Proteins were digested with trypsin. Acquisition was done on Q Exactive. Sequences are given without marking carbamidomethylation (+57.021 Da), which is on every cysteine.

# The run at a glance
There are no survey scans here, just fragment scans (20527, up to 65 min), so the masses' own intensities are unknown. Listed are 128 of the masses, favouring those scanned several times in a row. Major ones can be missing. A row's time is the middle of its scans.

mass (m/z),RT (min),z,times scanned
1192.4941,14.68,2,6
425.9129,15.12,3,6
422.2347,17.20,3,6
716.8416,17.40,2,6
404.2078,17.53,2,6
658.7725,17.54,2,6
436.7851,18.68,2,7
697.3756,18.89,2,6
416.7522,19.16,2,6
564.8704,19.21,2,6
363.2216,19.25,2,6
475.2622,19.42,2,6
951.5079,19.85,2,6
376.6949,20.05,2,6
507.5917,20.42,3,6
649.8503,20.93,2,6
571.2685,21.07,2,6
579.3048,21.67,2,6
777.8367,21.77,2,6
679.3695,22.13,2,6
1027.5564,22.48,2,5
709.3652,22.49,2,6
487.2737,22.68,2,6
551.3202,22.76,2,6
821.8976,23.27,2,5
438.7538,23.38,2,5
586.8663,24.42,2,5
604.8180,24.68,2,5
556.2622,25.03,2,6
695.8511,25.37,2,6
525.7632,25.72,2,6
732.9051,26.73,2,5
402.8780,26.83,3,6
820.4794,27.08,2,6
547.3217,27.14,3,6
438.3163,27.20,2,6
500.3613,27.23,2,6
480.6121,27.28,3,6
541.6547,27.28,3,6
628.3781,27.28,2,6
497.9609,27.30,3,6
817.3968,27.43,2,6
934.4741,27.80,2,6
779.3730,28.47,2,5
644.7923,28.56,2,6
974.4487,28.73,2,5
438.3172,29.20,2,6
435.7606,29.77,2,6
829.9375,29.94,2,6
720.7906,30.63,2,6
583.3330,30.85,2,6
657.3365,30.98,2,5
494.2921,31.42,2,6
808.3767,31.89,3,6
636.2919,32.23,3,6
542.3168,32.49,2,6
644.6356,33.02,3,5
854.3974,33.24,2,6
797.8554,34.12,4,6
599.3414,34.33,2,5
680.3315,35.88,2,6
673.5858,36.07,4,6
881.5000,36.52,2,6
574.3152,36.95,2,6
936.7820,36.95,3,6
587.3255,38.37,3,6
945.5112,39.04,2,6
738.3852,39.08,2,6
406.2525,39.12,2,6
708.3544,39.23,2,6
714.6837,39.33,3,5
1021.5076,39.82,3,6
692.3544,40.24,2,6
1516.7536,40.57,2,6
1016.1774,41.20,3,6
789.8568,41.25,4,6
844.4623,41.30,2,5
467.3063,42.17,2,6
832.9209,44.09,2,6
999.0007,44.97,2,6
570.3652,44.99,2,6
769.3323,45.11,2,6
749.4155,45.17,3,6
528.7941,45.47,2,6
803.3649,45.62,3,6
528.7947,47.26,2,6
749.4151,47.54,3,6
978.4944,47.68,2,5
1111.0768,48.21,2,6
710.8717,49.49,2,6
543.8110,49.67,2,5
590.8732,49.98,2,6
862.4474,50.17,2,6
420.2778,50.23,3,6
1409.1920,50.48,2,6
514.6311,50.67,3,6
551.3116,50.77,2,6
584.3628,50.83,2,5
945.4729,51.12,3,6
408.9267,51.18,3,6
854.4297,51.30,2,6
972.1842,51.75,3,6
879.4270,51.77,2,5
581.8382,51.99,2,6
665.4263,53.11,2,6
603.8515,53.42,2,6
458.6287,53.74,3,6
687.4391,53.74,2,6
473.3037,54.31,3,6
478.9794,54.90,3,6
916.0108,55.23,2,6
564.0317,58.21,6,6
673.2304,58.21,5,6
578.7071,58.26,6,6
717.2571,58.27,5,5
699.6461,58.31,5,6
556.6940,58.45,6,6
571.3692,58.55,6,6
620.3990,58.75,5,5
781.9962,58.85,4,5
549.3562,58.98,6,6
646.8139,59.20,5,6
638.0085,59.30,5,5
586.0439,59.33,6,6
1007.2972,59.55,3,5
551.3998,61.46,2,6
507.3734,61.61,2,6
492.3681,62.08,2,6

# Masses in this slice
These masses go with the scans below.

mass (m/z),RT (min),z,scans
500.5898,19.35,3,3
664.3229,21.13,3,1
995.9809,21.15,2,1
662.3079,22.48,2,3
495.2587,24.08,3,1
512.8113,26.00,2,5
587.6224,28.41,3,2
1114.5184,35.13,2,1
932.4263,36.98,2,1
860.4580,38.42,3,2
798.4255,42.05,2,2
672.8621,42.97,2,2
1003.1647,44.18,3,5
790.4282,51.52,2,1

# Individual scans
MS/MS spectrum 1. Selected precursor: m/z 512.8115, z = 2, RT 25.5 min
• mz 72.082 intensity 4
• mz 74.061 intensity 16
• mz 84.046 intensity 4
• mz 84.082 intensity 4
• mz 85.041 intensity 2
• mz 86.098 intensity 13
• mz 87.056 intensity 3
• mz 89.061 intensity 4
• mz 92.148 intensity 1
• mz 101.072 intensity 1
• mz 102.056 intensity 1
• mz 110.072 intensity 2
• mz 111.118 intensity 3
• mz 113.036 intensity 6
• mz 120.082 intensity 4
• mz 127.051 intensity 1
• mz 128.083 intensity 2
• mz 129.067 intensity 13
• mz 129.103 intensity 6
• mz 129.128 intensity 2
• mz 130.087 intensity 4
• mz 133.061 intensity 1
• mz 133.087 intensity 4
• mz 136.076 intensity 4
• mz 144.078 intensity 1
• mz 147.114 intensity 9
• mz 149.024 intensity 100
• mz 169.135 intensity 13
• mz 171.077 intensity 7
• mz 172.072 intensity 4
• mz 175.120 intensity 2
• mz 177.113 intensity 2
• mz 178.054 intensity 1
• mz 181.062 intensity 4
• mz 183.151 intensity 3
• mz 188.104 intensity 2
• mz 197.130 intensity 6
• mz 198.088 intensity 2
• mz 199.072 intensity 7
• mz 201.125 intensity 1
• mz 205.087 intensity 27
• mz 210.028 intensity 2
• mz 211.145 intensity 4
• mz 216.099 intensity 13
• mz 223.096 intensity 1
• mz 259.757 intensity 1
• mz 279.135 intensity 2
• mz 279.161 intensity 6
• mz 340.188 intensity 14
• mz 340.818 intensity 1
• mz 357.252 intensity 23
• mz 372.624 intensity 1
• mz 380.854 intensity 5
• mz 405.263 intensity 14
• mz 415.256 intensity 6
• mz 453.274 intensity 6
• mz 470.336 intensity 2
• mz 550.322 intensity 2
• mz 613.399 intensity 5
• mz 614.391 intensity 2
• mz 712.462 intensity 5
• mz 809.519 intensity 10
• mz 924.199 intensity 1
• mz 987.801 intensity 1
Top hit: TNPIEIPIK
Reliability: about even
Lower-ranked matches: TNPIEIPLK [about even]
Fragment annotation, taking the likeliest candidate: 147.114 y1, 357.252 y3, 470.336 y4, 712.462 y6, 809.519 y7, 405.263 y7++, 216.099 b2, 129.103 y1-H2O, 130.087 y1-NH3, 198.088 b2-H2O, 199.072 b2-NH3, 74.061 a1, 188.104 a2, 340.188 int PIE, 453.274 int PIEI, 84.046 imm. E-H2O, 84.082 imm. K-NH3, 86.098 imm. L/I, 87.056 imm. N, 102.056 imm. E

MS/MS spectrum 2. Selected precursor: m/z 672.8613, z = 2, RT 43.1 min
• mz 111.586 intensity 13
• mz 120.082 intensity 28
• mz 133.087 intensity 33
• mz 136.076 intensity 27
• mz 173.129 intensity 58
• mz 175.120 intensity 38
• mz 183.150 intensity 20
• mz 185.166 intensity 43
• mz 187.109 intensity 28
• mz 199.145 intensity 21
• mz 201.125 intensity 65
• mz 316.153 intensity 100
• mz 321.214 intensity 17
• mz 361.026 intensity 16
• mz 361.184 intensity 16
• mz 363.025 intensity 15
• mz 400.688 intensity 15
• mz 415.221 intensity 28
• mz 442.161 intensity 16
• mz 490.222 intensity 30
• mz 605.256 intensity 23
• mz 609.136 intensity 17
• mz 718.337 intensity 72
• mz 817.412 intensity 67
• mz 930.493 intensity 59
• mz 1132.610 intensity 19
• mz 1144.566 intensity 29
Top hit: SLDVLVLDEADR
Reliability: almost certain
Fragment annotation: 175.120 y1, 361.184 y3, 490.222 y4, 605.256 y5, 718.337 y6, 817.412 y7, 930.493 y8, 201.125 b2, 316.153 b3, 415.221 b4, 173.129 a2

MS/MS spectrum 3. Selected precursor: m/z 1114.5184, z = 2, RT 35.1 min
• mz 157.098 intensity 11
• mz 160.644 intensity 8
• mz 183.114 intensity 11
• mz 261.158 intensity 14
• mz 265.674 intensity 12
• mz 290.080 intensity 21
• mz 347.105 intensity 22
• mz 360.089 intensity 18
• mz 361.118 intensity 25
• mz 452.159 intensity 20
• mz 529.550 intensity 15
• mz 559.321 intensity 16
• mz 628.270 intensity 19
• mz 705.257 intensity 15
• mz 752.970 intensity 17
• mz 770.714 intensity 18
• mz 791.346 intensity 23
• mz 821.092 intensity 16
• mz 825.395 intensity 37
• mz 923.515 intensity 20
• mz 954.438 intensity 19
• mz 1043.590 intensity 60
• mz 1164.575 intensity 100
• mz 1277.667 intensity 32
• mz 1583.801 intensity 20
Top hit: VGECEASAM[Oxidation]LPLECQYLNK
Reliability: highly likely
Fragment annotation: 261.158 y2, 825.395 y6, 954.438 y7, 1164.575 y9, 1277.667 y10, 157.098 b2, 347.105 int GEC, 361.118 int CEA, 791.346 int PLECQY

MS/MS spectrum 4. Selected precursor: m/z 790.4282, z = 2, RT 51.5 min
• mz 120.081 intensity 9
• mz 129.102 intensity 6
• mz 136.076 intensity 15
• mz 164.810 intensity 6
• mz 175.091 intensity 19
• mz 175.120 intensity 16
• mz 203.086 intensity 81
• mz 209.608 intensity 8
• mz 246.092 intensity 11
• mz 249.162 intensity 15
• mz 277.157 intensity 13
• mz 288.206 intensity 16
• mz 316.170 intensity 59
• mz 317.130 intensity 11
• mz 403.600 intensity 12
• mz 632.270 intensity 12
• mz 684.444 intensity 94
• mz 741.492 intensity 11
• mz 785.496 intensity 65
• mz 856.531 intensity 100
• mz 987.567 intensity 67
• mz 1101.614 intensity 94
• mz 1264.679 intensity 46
Top hit: MALYNMATPVSILR
Reliability: almost certain
Fragment annotation: 175.120 y1, 288.206 y2, 684.444 y6, 785.496 y7, 856.531 y8, 987.567 y9, 1101.614 y10, 1264.679 y11, 203.086 b2, 316.170 b3, 175.091 a2, 246.092 int NM, 249.162 int LY-CO, 277.157 int LY, 317.130 int NMA, 136.076 imm. Y

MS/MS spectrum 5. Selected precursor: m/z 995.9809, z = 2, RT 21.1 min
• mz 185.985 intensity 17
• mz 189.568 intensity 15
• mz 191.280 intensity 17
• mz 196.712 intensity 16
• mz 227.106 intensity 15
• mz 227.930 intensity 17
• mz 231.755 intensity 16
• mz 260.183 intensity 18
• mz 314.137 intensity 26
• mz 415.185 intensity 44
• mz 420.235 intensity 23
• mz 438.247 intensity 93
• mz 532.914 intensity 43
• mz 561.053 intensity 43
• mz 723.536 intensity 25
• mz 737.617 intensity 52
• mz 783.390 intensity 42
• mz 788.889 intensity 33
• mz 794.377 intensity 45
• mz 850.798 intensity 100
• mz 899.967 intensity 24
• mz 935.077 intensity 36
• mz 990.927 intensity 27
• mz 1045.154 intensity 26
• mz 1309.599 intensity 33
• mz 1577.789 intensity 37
Top hit: TPTDPGLDSALEPSGDPHGK
Reliability: about even
Fragment annotation: 438.247 y4, 794.377 y8, 1309.599 y13, 788.889 y16++, 415.185 b4, 420.235 y4-H2O, 314.137 int PTD

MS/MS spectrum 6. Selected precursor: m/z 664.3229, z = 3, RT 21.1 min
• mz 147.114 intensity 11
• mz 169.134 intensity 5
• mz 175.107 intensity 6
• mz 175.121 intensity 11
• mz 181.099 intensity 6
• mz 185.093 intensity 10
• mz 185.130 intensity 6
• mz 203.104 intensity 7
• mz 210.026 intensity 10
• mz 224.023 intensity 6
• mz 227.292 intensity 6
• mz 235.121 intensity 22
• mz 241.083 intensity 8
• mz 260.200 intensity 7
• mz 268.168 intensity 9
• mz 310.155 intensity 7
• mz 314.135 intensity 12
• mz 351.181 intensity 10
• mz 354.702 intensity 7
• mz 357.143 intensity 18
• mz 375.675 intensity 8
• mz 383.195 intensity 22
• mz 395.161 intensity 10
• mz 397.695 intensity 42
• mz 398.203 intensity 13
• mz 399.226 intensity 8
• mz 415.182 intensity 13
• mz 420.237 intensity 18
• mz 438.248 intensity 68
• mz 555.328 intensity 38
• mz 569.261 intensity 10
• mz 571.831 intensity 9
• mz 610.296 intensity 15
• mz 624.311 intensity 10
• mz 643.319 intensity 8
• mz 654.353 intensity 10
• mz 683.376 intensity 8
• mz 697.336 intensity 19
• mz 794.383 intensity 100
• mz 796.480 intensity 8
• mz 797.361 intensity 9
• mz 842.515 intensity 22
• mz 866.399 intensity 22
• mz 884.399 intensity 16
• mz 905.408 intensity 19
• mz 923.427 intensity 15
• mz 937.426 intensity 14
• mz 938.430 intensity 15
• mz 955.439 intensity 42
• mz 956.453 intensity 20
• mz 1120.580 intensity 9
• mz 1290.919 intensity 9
Top hit: TPTDPGLDSALEPSGDPHGK
Reliability: highly likely
Fragment annotation: 147.114 y1, 438.248 y4, 610.296 y6, 697.336 y7, 794.383 y8, 397.695 y8++, 923.427 y9, 415.182 b4, 569.261 b6, 797.361 b8, 884.399 b9, 955.439 b10, 420.237 y4-H2O, 905.408 y9-H2O, 181.099 b2-H2O, 866.399 b9-H2O, 937.426 b10-H2O, 185.093 int PS, 185.130 int AL, 235.121 int PH, 268.168 int PGL, 314.135 int PTD, 357.143 int PSGD, 383.195 int DPGL, 938.430 b10-H2O isotope

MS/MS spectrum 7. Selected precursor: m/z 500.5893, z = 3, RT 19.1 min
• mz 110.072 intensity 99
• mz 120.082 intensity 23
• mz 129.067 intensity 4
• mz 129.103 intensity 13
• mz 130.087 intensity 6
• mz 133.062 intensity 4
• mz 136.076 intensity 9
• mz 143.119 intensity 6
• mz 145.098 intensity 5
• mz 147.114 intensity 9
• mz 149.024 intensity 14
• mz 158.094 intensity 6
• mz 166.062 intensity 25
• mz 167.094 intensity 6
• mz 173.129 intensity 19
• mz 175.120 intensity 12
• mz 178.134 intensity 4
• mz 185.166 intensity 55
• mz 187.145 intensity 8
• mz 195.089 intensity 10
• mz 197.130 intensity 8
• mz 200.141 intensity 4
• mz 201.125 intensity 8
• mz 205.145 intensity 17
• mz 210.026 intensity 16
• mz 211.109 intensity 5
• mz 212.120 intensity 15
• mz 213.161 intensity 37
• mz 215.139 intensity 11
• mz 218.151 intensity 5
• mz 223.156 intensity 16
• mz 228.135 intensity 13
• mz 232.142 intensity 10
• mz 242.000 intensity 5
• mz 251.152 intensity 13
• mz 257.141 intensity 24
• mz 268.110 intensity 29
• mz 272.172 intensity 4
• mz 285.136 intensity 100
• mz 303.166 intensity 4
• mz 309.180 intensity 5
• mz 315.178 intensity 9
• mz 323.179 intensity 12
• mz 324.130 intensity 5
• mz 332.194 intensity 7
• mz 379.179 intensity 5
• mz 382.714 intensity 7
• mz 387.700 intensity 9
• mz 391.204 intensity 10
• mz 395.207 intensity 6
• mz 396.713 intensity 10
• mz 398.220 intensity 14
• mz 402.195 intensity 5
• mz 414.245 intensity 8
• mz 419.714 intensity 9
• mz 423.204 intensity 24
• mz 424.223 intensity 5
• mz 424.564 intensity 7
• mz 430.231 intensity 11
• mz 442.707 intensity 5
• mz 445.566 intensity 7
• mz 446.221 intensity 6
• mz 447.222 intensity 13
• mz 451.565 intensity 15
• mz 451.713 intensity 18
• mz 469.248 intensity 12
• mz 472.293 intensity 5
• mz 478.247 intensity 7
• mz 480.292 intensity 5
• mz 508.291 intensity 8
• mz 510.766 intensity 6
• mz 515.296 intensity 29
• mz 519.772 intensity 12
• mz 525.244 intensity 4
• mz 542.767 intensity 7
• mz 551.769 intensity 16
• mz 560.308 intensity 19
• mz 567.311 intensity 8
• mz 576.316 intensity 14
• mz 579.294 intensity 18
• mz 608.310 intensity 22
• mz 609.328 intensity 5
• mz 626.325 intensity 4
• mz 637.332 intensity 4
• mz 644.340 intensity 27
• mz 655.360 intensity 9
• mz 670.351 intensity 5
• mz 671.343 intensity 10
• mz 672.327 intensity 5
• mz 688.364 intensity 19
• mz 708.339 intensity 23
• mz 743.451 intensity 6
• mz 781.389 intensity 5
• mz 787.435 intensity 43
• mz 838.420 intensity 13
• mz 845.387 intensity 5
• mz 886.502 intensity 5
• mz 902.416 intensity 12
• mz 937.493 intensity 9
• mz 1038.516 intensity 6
Top hit: FHITVGHETVM[Oxidation]GR
Reliability: almost certain
Fragment annotation: 175.120 y1, 232.142 y2, 379.179 y3, 478.247 y4, 579.294 y5, 708.339 y6, 423.204 y7++, 902.416 y8, 451.713 y8++, 551.769 y10++, 608.310 y11++, 451.565 y12+++, 285.136 b2, 398.220 b3, 655.360 b6, 396.713 b7++, 158.094 y1-NH3, 315.178 y3-CH4SO, 414.245 y4-CH4SO, 515.296 y5-CH4SO, 644.340 y6-CH4SO, 391.204 y7-CH4SO++, 838.420 y8-CH4SO, 419.714 y8-CH4SO++, 442.707 y8-H2O++, 937.493 y9-CH4SO, 519.772 y10-CH4SO++, 542.767 y10-H2O++, 576.316 y11-CH4SO++, 257.141 a2, 324.130 int GHE, 395.207 int TVGH, 110.072 imm. H, 120.082 imm. F

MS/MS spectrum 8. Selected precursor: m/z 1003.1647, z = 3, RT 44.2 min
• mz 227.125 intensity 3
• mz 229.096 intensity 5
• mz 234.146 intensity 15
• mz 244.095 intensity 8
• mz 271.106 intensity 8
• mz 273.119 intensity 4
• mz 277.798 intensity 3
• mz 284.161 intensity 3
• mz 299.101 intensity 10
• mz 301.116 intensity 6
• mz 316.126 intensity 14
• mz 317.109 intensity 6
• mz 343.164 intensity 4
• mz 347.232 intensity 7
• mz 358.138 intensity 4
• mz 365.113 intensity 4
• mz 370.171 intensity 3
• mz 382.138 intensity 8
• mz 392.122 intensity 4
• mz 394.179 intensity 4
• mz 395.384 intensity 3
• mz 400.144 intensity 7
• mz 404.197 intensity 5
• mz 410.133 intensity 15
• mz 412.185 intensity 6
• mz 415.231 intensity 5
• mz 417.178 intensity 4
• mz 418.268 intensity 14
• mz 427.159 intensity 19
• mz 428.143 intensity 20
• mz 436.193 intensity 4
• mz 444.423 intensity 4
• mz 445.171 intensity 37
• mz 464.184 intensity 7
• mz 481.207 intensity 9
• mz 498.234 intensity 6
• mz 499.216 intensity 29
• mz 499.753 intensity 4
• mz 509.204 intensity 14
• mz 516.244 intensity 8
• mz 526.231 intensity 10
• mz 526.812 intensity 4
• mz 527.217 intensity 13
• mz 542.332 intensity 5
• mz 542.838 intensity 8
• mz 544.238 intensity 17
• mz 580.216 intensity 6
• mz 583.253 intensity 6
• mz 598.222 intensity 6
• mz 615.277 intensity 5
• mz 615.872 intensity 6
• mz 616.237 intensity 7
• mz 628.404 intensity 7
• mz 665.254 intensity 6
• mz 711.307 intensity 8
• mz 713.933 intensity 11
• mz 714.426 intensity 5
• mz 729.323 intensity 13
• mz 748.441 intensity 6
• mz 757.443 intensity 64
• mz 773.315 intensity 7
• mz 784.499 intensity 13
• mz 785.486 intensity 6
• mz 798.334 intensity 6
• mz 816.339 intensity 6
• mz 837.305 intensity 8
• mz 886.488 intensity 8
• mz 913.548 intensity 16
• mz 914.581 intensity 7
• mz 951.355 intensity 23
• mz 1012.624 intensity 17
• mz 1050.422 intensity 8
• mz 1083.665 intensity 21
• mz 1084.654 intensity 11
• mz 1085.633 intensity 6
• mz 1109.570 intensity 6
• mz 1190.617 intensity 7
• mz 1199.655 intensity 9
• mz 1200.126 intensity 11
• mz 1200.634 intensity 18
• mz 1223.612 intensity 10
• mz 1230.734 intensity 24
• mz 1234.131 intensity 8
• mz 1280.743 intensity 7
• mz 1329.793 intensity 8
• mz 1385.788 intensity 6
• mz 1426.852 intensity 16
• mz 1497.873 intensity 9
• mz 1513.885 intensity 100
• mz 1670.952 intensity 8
Top hit: SGGNEAGGDGGSGQISCSPVFAVERPIALSK via the M+3 peak
Reliability: about even
Lower-ranked matches: SGGNEAGGDGGSGQISCSPVFAVERPIAISK via the M+3 peak [about even]
Fragment annotation, taking the likeliest candidate: 234.146 y2, 347.232 y3, 418.268 y4, 628.404 y6, 784.499 y7, 913.548 y8, 1012.624 y9, 1083.665 y10, 542.332 y10++, 1230.734 y11, 615.872 y11++, 1329.793 y12, 1426.852 y13, 713.933 y13++, 1513.885 y14, 757.443 y14++, 316.126 b4, 445.171 b5, 748.441 y14-H2O++, 299.101 b4-NH3, 427.159 b5-H2O, 428.143 b5-NH3, 417.178 a5, 229.096 int GGN, 244.095 int NE, 273.119 int SGQ, 284.161 int SPV, 301.116 int GNE, 317.109 int DGGS, 358.138 int GGNE, 542.838 y10++ isotope

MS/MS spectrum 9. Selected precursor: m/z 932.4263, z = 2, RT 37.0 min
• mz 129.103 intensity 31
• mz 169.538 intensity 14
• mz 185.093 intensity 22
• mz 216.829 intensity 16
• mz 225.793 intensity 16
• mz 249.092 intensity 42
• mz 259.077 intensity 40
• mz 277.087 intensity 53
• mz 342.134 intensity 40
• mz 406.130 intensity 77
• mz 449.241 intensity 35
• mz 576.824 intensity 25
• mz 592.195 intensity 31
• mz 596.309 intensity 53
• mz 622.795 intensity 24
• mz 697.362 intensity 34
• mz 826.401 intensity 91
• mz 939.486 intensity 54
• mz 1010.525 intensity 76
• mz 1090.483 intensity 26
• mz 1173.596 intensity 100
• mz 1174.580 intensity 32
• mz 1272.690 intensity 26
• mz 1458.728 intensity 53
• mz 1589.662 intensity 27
Top hit: M[Oxidation]EEGEVYAIETFGSTGK
Reliability: almost certain
Fragment annotation: 449.241 y5, 596.309 y6, 697.362 y7, 826.401 y8, 939.486 y9, 1010.525 y10, 1173.596 y11, 1458.728 y14, 277.087 b2, 406.130 b3, 592.195 b5, 129.103 y1-H2O, 259.077 b2-H2O, 342.134 b3-CH4SO, 249.092 a2

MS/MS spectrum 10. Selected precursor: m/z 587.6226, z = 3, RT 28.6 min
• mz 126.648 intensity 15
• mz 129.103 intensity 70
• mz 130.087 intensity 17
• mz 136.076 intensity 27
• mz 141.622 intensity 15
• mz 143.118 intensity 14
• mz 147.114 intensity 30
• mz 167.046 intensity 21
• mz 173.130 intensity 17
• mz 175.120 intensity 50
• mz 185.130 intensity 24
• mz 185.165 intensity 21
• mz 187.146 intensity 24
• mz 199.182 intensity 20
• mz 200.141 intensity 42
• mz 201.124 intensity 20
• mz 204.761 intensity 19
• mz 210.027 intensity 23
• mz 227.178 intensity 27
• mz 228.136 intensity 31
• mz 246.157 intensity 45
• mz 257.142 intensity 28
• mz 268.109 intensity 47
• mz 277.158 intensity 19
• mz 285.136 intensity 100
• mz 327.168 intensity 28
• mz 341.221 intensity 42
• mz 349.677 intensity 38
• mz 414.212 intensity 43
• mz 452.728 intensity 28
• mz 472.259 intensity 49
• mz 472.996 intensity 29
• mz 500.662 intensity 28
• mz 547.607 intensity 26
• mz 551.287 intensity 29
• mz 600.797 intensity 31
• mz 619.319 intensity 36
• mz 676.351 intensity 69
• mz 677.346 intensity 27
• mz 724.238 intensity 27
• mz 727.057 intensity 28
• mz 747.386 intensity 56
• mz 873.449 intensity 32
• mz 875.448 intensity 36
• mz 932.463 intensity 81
Top hit: FHIYHMGQAGFPEAR
Reliability: almost certain
Fragment annotation: 175.120 y1, 246.157 y2, 472.259 y4, 619.319 y5, 676.351 y6, 747.386 y7, 875.448 y8, 932.463 y9, 600.797 y11++, 285.136 b2, 349.677 b5++, 257.142 a2, 277.158 int IY, 136.076 imm. Y

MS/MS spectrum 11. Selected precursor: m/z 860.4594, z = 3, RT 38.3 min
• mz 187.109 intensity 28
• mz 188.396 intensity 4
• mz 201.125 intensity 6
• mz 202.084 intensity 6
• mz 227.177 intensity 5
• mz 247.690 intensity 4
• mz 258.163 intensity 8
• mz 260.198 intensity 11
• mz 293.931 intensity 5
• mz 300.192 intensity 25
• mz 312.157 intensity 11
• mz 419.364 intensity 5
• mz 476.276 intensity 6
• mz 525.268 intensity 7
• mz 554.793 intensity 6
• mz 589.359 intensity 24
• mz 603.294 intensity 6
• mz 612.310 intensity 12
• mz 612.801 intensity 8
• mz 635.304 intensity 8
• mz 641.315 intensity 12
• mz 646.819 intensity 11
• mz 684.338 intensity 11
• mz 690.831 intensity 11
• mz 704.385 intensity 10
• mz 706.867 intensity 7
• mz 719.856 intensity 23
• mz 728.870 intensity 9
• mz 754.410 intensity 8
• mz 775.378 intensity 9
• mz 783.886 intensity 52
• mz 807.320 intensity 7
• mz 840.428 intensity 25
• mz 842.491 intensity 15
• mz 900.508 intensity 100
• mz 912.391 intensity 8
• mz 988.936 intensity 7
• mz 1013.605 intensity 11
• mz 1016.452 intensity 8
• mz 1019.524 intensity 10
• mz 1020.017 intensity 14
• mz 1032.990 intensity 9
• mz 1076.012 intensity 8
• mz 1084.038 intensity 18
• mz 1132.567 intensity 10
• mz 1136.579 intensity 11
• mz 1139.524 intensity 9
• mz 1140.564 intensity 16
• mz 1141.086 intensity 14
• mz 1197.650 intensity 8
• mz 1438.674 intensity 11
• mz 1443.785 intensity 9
Top hit: SVILEGDREHSSGAQIPVDLSELK
Reliability: almost certain
Fragment annotation: 260.198 y2, 476.276 y4, 589.359 y5, 704.385 y6, 900.508 y8, 1013.605 y9, 1443.785 y14, 1019.524 y19++, 1084.038 y20++, 187.109 b2, 300.192 b3, 1136.579 b10, 612.310 b11++, 684.338 b13++, 719.856 b14++, 783.886 b15++, 840.428 b16++, 646.819 b12-H2O++, 775.378 b15-NH3++, 201.125 int LS, 227.177 int IL, 312.157 int PVD, 1020.017 y19++ isotope

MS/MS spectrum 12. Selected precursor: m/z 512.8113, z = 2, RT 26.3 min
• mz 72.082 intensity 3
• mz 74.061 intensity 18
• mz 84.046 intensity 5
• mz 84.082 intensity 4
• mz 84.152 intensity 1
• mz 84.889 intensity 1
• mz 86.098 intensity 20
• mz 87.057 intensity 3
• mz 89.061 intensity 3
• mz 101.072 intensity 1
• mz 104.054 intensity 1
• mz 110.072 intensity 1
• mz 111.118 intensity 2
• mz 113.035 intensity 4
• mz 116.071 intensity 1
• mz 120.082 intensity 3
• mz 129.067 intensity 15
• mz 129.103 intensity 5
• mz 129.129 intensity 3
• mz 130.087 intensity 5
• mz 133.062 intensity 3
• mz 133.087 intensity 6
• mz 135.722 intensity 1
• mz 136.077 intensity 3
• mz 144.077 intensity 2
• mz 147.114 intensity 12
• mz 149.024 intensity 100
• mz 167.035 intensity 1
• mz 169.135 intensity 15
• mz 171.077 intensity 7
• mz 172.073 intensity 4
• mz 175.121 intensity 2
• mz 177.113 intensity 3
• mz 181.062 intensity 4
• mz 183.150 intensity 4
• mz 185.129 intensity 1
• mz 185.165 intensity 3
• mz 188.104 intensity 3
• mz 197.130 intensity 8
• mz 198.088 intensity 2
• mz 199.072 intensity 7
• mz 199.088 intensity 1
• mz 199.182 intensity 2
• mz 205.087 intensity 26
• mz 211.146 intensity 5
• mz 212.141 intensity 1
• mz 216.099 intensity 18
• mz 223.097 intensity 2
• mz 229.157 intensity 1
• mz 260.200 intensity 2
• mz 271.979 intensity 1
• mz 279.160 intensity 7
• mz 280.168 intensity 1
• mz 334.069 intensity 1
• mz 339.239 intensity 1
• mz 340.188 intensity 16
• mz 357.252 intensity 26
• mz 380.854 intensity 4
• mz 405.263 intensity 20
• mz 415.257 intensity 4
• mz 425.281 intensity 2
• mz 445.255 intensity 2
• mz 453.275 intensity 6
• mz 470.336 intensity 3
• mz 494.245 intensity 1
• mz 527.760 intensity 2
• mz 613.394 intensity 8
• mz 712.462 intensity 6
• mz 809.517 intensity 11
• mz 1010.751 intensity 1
Top hit: TNPIEIPIK
Reliability: about even
Lower-ranked matches: TNPIEIPLK [about even]
Fragment annotation, taking the likeliest candidate: 147.114 y1, 260.200 y2, 357.252 y3, 470.336 y4, 712.462 y6, 809.517 y7, 405.263 y7++, 216.099 b2, 129.103 y1-H2O, 130.087 y1-NH3, 339.239 y3-H2O, 453.275 y8-H2O++, 198.088 b2-H2O, 199.072 b2-NH3, 74.061 a1, 188.104 a2, 340.188 int PIE, 84.046 imm. E-H2O, 84.082 imm. K-NH3, 86.098 imm. L/I, 87.057 imm. N

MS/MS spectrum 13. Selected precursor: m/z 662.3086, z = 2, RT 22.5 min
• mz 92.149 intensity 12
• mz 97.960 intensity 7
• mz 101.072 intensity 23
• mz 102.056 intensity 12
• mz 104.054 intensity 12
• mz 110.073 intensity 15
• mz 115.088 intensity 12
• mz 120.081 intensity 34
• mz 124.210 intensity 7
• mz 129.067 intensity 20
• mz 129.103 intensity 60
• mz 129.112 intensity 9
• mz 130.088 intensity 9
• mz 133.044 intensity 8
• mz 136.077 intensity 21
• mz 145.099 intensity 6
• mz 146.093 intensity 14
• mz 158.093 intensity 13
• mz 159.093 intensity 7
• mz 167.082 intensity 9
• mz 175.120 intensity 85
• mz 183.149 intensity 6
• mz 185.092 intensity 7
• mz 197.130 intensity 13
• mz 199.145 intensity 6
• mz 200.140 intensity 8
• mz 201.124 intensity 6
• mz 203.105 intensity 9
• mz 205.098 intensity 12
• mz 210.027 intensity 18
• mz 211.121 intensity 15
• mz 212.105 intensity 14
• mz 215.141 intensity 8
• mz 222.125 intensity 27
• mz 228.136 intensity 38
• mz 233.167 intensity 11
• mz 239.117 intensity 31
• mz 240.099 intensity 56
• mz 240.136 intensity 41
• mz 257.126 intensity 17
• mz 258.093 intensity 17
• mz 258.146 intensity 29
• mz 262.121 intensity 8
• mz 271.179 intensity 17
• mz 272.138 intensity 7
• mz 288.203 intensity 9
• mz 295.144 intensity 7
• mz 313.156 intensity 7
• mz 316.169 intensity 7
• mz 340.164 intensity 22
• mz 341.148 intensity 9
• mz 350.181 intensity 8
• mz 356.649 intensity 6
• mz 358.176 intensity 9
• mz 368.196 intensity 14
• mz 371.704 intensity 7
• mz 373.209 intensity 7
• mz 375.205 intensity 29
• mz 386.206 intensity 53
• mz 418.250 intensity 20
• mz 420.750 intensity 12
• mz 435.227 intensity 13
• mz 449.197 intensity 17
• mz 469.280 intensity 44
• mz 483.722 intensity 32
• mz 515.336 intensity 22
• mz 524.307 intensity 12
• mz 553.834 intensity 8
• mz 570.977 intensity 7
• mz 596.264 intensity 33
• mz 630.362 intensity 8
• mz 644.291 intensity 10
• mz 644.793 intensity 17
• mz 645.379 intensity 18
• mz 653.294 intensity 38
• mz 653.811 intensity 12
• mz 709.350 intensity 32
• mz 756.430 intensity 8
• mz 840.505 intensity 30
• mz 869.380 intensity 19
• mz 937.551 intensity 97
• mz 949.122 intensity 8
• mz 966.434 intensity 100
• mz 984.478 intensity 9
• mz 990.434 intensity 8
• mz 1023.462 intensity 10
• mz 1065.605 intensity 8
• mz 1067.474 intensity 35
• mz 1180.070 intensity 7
Top hit: QQTPCLFCNR
Reliability: almost certain
Fragment annotation: 175.120 y1, 449.197 y3, 596.264 y4, 709.350 y5, 869.380 y6, 966.434 y7, 483.722 y7++, 1067.474 y8, 257.126 b2, 358.176 b3, 158.093 y1-NH3, 272.138 y2-NH3, 239.117 b2-H2O, 240.099 b2-NH3, 340.164 b3-H2O, 341.148 b3-NH3, 101.072 a1, 653.294 precursor-H2O++, 120.081 imm. F, 133.044 imm. C(cam)

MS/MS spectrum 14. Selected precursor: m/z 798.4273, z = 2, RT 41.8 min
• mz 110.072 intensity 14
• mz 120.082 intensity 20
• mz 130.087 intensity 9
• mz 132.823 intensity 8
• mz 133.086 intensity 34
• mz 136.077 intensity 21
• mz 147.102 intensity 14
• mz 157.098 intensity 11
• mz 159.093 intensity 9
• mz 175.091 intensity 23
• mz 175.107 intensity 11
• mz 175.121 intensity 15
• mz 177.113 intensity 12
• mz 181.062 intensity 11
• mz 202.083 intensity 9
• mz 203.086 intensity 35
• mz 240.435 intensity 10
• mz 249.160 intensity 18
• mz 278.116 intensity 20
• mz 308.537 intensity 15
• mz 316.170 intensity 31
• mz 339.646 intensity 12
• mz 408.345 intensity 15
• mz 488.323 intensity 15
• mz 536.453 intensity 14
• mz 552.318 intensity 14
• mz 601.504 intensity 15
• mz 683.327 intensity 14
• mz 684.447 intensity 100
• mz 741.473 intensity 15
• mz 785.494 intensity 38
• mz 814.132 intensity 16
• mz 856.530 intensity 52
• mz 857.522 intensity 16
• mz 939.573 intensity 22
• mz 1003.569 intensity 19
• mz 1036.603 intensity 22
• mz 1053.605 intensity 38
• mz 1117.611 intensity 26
Against scan 4, this peptide measures about 16.00 Da heavier. Shared peaks include that scan's b2, b3, y1, y6, y7 and y8. Shifted by that mass: scan 4's y9 to 1003.569, y10 to 1117.611.
Top hit: MALYNM[Oxidation]ATPVSILR
Reliability: almost certain
Fragment annotation: 175.121 y1, 488.323 y4, 684.447 y6, 785.494 y7, 856.530 y8, 1003.569 y9, 1117.611 y10, 203.086 b2, 316.170 b3, 939.573 y9-CH4SO, 175.091 a2, 278.116 int YN, 136.077 imm. Y

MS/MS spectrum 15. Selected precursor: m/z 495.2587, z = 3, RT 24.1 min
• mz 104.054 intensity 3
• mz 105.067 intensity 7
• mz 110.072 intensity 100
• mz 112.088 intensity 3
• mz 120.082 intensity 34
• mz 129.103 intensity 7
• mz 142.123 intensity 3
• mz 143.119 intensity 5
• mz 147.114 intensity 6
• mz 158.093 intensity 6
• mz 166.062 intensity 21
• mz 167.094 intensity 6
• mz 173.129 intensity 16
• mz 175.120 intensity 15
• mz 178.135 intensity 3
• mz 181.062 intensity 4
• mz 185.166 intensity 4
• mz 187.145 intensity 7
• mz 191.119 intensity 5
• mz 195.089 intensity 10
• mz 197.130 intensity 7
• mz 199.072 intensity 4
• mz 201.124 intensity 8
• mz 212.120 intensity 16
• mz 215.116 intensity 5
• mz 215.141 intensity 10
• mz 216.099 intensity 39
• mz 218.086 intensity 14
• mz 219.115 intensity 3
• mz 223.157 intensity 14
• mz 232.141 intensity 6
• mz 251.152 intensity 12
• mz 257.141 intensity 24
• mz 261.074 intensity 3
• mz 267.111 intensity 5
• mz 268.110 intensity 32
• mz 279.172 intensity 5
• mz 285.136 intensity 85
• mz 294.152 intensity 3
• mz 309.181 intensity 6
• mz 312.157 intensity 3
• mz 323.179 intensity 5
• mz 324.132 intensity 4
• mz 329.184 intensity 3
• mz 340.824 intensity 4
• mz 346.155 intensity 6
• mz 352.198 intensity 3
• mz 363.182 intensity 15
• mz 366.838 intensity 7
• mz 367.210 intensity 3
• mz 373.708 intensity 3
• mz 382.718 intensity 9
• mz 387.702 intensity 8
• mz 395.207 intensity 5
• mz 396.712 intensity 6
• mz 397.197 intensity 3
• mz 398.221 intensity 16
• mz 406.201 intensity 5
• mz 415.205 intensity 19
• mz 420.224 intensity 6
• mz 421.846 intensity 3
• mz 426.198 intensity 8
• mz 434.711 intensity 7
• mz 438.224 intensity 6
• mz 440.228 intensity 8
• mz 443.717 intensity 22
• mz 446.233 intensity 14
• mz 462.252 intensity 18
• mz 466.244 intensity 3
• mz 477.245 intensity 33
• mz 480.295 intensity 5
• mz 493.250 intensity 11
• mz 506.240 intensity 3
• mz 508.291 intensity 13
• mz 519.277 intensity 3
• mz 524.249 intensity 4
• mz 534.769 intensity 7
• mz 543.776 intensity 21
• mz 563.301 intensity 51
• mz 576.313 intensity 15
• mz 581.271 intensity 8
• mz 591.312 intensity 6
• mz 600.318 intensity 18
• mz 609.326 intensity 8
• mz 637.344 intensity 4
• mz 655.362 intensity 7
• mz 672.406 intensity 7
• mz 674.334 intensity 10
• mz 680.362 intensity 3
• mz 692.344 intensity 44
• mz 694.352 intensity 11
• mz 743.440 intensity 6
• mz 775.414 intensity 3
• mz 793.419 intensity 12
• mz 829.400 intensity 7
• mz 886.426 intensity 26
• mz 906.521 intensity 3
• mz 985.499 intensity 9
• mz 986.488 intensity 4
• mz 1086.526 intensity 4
Relative to scan 7, the neutral mass is about 15.99 Da lighter. The peaks in common include scan 7's b2, b3, b6, b7++, y1 and y2. Moved by the same mass, divided by the ion's charge: that scan's y3 to 363.182, y4 to 462.252, y5 to 563.301, y6 to 692.344, y7++ to 415.205.
Top hit: FHITVGHETVMGR
Reliability: almost certain
Fragment annotation: 175.120 y1, 232.141 y2, 363.182 y3, 462.252 y4, 563.301 y5, 692.344 y6, 829.400 y7, 415.205 y7++, 886.426 y8, 443.717 y8++, 985.499 y9, 493.250 y9++, 543.776 y10++, 600.318 y11++, 446.233 y12+++, 285.136 b2, 398.221 b3, 655.362 b6, 396.712 b7++, 158.093 y1-NH3, 215.116 y2-NH3, 346.155 y3-NH3, 674.334 y6-H2O, 406.201 y7-H2O++, 434.711 y8-H2O++, 534.769 y10-H2O++, 591.312 y11-H2O++, 637.344 b6-H2O, 257.141 a2, 167.094 int GH-CO, 173.129 int TV-CO, 187.145 int IT-CO, 195.089 int GH, 197.130 int IT-H2O, 201.124 int TV, 215.141 int IT, 223.157 int HI-CO, 251.152 int HI, 267.111 int HE, 324.132 int GHE, 352.198 int HIT, 395.207 int TVGH, 104.054 imm. M, 110.072 imm. H, 112.088 imm. R-NH3, 120.082 imm. F
Apparently also in the isolation window: SQIHDIVLVGGSTR (3+), giving 216.099 b2, 329.184 b3, 420.224 y4, 466.244 b4, 477.245 y5, 576.313 y6, 581.271 b5, 694.352 b6

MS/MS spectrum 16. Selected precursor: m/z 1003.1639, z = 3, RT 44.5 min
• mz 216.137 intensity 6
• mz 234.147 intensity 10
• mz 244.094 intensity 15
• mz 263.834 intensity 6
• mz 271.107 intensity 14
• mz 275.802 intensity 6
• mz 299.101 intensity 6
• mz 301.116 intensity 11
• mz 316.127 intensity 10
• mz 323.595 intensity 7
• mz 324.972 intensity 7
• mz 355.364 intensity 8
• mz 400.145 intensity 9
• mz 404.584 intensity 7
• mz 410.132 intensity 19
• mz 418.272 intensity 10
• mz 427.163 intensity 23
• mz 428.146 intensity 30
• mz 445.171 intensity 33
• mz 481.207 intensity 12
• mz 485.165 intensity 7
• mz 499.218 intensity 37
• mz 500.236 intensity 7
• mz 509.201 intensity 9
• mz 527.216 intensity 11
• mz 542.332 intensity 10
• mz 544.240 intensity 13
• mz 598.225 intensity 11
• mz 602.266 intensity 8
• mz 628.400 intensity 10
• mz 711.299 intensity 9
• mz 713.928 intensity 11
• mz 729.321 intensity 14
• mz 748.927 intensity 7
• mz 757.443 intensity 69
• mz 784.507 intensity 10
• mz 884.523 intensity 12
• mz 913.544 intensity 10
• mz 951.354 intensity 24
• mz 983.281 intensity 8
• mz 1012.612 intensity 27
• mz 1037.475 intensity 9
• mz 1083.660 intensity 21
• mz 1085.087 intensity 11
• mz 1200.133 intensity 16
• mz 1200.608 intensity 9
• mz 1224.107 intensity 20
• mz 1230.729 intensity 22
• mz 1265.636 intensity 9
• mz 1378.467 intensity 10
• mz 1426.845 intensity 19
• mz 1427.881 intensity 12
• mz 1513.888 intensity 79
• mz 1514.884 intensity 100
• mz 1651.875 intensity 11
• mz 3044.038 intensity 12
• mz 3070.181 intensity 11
Top hit: SGGNEAGGDGGSGQISCSPVFAVERPIALSK via the M+3 peak
Reliability: about even
Lower-ranked matches: SGGNEAGGDGGSGQISCSPVFAVERPIAISK via the M+3 peak [about even]
Fragment annotation, taking the likeliest candidate: 234.147 y2, 418.272 y4, 628.400 y6, 784.507 y7, 913.544 y8, 1012.612 y9, 1083.660 y10, 542.332 y10++, 1230.729 y11, 1426.845 y13, 713.928 y13++, 1513.888 y14, 757.443 y14++, 316.127 b4, 445.171 b5, 216.137 y2-H2O, 748.927 y14-NH3++, 299.101 b4-NH3, 427.163 b5-H2O, 428.146 b5-NH3, 244.094 int NE, 301.116 int GNE, 1514.884 y14 isotope

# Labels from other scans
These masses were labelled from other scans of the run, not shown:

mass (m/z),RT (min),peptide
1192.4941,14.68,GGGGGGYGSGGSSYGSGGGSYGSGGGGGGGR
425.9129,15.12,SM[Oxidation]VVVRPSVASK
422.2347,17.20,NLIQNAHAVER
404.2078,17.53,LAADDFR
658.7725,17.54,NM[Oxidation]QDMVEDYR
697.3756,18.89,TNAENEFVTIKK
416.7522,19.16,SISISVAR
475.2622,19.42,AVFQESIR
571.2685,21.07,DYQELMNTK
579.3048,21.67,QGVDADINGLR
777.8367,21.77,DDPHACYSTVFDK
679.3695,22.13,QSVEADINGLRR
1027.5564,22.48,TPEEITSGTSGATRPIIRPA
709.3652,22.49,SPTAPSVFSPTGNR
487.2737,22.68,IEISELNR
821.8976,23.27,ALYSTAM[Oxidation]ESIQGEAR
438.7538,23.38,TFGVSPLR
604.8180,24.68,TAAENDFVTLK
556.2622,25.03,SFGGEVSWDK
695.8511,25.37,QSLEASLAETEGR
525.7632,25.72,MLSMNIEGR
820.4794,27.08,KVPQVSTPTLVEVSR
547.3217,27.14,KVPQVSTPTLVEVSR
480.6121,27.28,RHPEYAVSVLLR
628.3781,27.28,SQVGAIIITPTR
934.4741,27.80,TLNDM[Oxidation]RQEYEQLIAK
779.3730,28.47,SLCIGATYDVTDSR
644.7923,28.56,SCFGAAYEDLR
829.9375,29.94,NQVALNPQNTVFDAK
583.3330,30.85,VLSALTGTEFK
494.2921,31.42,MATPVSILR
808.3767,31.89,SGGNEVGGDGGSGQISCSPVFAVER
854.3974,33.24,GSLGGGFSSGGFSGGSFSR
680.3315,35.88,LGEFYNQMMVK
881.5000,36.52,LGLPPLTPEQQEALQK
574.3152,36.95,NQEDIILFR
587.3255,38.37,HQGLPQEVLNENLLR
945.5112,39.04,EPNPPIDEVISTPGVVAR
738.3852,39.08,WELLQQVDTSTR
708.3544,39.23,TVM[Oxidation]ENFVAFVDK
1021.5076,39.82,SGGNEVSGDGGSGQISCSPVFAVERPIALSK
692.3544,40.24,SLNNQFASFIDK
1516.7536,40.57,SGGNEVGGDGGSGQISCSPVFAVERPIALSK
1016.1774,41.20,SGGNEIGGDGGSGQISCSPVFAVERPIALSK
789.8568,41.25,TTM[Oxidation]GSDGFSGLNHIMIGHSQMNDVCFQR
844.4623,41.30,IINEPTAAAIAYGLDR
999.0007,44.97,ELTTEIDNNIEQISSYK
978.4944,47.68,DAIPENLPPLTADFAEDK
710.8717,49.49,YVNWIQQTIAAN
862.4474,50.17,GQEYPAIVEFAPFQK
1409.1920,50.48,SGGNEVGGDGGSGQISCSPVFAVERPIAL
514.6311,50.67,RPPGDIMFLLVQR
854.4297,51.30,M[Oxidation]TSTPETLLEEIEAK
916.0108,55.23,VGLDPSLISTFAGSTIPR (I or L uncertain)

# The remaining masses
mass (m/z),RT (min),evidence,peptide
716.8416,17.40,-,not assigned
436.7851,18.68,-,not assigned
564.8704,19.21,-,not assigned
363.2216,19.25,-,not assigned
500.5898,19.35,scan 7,FHITVGHETVM[Oxidation]GR
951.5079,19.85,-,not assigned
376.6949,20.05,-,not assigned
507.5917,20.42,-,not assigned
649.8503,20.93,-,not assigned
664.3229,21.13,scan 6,TPTDPGLDSALEPSGDPHGK
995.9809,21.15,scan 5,TPTDPGLDSALEPSGDPHGK (uncertain)
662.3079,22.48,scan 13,QQTPCLFCNR
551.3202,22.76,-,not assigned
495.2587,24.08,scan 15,FHITVGHETVMGR
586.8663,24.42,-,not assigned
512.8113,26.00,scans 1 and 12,TNPIEIPIK (I or L uncertain)
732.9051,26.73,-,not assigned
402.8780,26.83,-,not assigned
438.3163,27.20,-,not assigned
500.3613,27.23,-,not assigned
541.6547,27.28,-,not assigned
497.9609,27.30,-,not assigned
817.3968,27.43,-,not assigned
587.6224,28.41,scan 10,FHIYHMGQAGFPEAR
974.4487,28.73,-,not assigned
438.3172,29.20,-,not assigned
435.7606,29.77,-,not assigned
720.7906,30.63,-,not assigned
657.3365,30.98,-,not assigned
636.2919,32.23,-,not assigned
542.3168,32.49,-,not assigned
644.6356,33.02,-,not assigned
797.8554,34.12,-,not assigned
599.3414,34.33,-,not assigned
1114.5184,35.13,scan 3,VGECEASAM[Oxidation]LPLECQYLNK
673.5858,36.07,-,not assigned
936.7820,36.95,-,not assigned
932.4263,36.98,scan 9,M[Oxidation]EEGEVYAIETFGSTGK
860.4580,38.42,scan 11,SVILEGDREHSSGAQIPVDLSELK
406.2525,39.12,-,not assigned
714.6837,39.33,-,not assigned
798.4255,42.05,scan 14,MALYNM[Oxidation]ATPVSILR
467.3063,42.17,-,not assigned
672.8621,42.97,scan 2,SLDVLVLDEADR
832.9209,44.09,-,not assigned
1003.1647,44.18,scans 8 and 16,SGGNEAGGDGGSGQISCSPVFAVERPIALSK via the M+3 peak (I or L uncertain)
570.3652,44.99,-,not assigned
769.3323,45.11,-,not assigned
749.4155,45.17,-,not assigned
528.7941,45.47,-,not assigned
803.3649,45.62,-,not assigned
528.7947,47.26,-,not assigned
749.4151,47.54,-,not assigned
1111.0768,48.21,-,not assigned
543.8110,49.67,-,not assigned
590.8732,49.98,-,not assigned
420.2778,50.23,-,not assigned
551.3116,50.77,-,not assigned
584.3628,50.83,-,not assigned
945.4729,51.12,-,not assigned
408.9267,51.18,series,"likely a PEG-type polymer or detergent, in a series with steps of C2H4O"
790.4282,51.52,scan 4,MALYNMATPVSILR
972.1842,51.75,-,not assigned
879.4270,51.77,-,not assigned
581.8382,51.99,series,"likely a PEG-type polymer or detergent, in a series with steps of C2H4O"
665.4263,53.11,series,"likely a PEG-type polymer or detergent, in a series with steps of C2H4O"
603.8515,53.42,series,"likely a PEG-type polymer or detergent, in a series with steps of C2H4O"
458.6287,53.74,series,"likely a PEG-type polymer or detergent, in a series with steps of C2H4O"
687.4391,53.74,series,"likely a PEG-type polymer or detergent, in a series with steps of C2H4O"
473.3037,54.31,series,"likely a PEG-type polymer or detergent, in a series with steps of C2H4O"
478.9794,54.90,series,"likely a PEG-type polymer or detergent, in a series with steps of C2H4O"
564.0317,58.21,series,"likely a PEG-type polymer or detergent, in a series with steps of C2H4O"
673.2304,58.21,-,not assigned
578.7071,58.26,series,"likely a PEG-type polymer or detergent, in a series with steps of C2H4O"
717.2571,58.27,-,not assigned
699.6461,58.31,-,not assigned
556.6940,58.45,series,"likely a PEG-type polymer or detergent, in a series with steps of C2H4O"
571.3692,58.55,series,"likely a PEG-type polymer or detergent, in a series with steps of C2H4O"
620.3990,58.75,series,"likely a PEG-type polymer or detergent, in a series with steps of C2H4O"
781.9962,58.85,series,"likely a PEG-type polymer or detergent, in a series with steps of C2H4O"
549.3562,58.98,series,"likely a PEG-type polymer or detergent, in a series with steps of C2H4O"
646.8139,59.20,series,"likely a PEG-type polymer or detergent, in a series with steps of C2H4O"
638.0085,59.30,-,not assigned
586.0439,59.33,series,"likely a PEG-type polymer or detergent, in a series with steps of C2H4O"
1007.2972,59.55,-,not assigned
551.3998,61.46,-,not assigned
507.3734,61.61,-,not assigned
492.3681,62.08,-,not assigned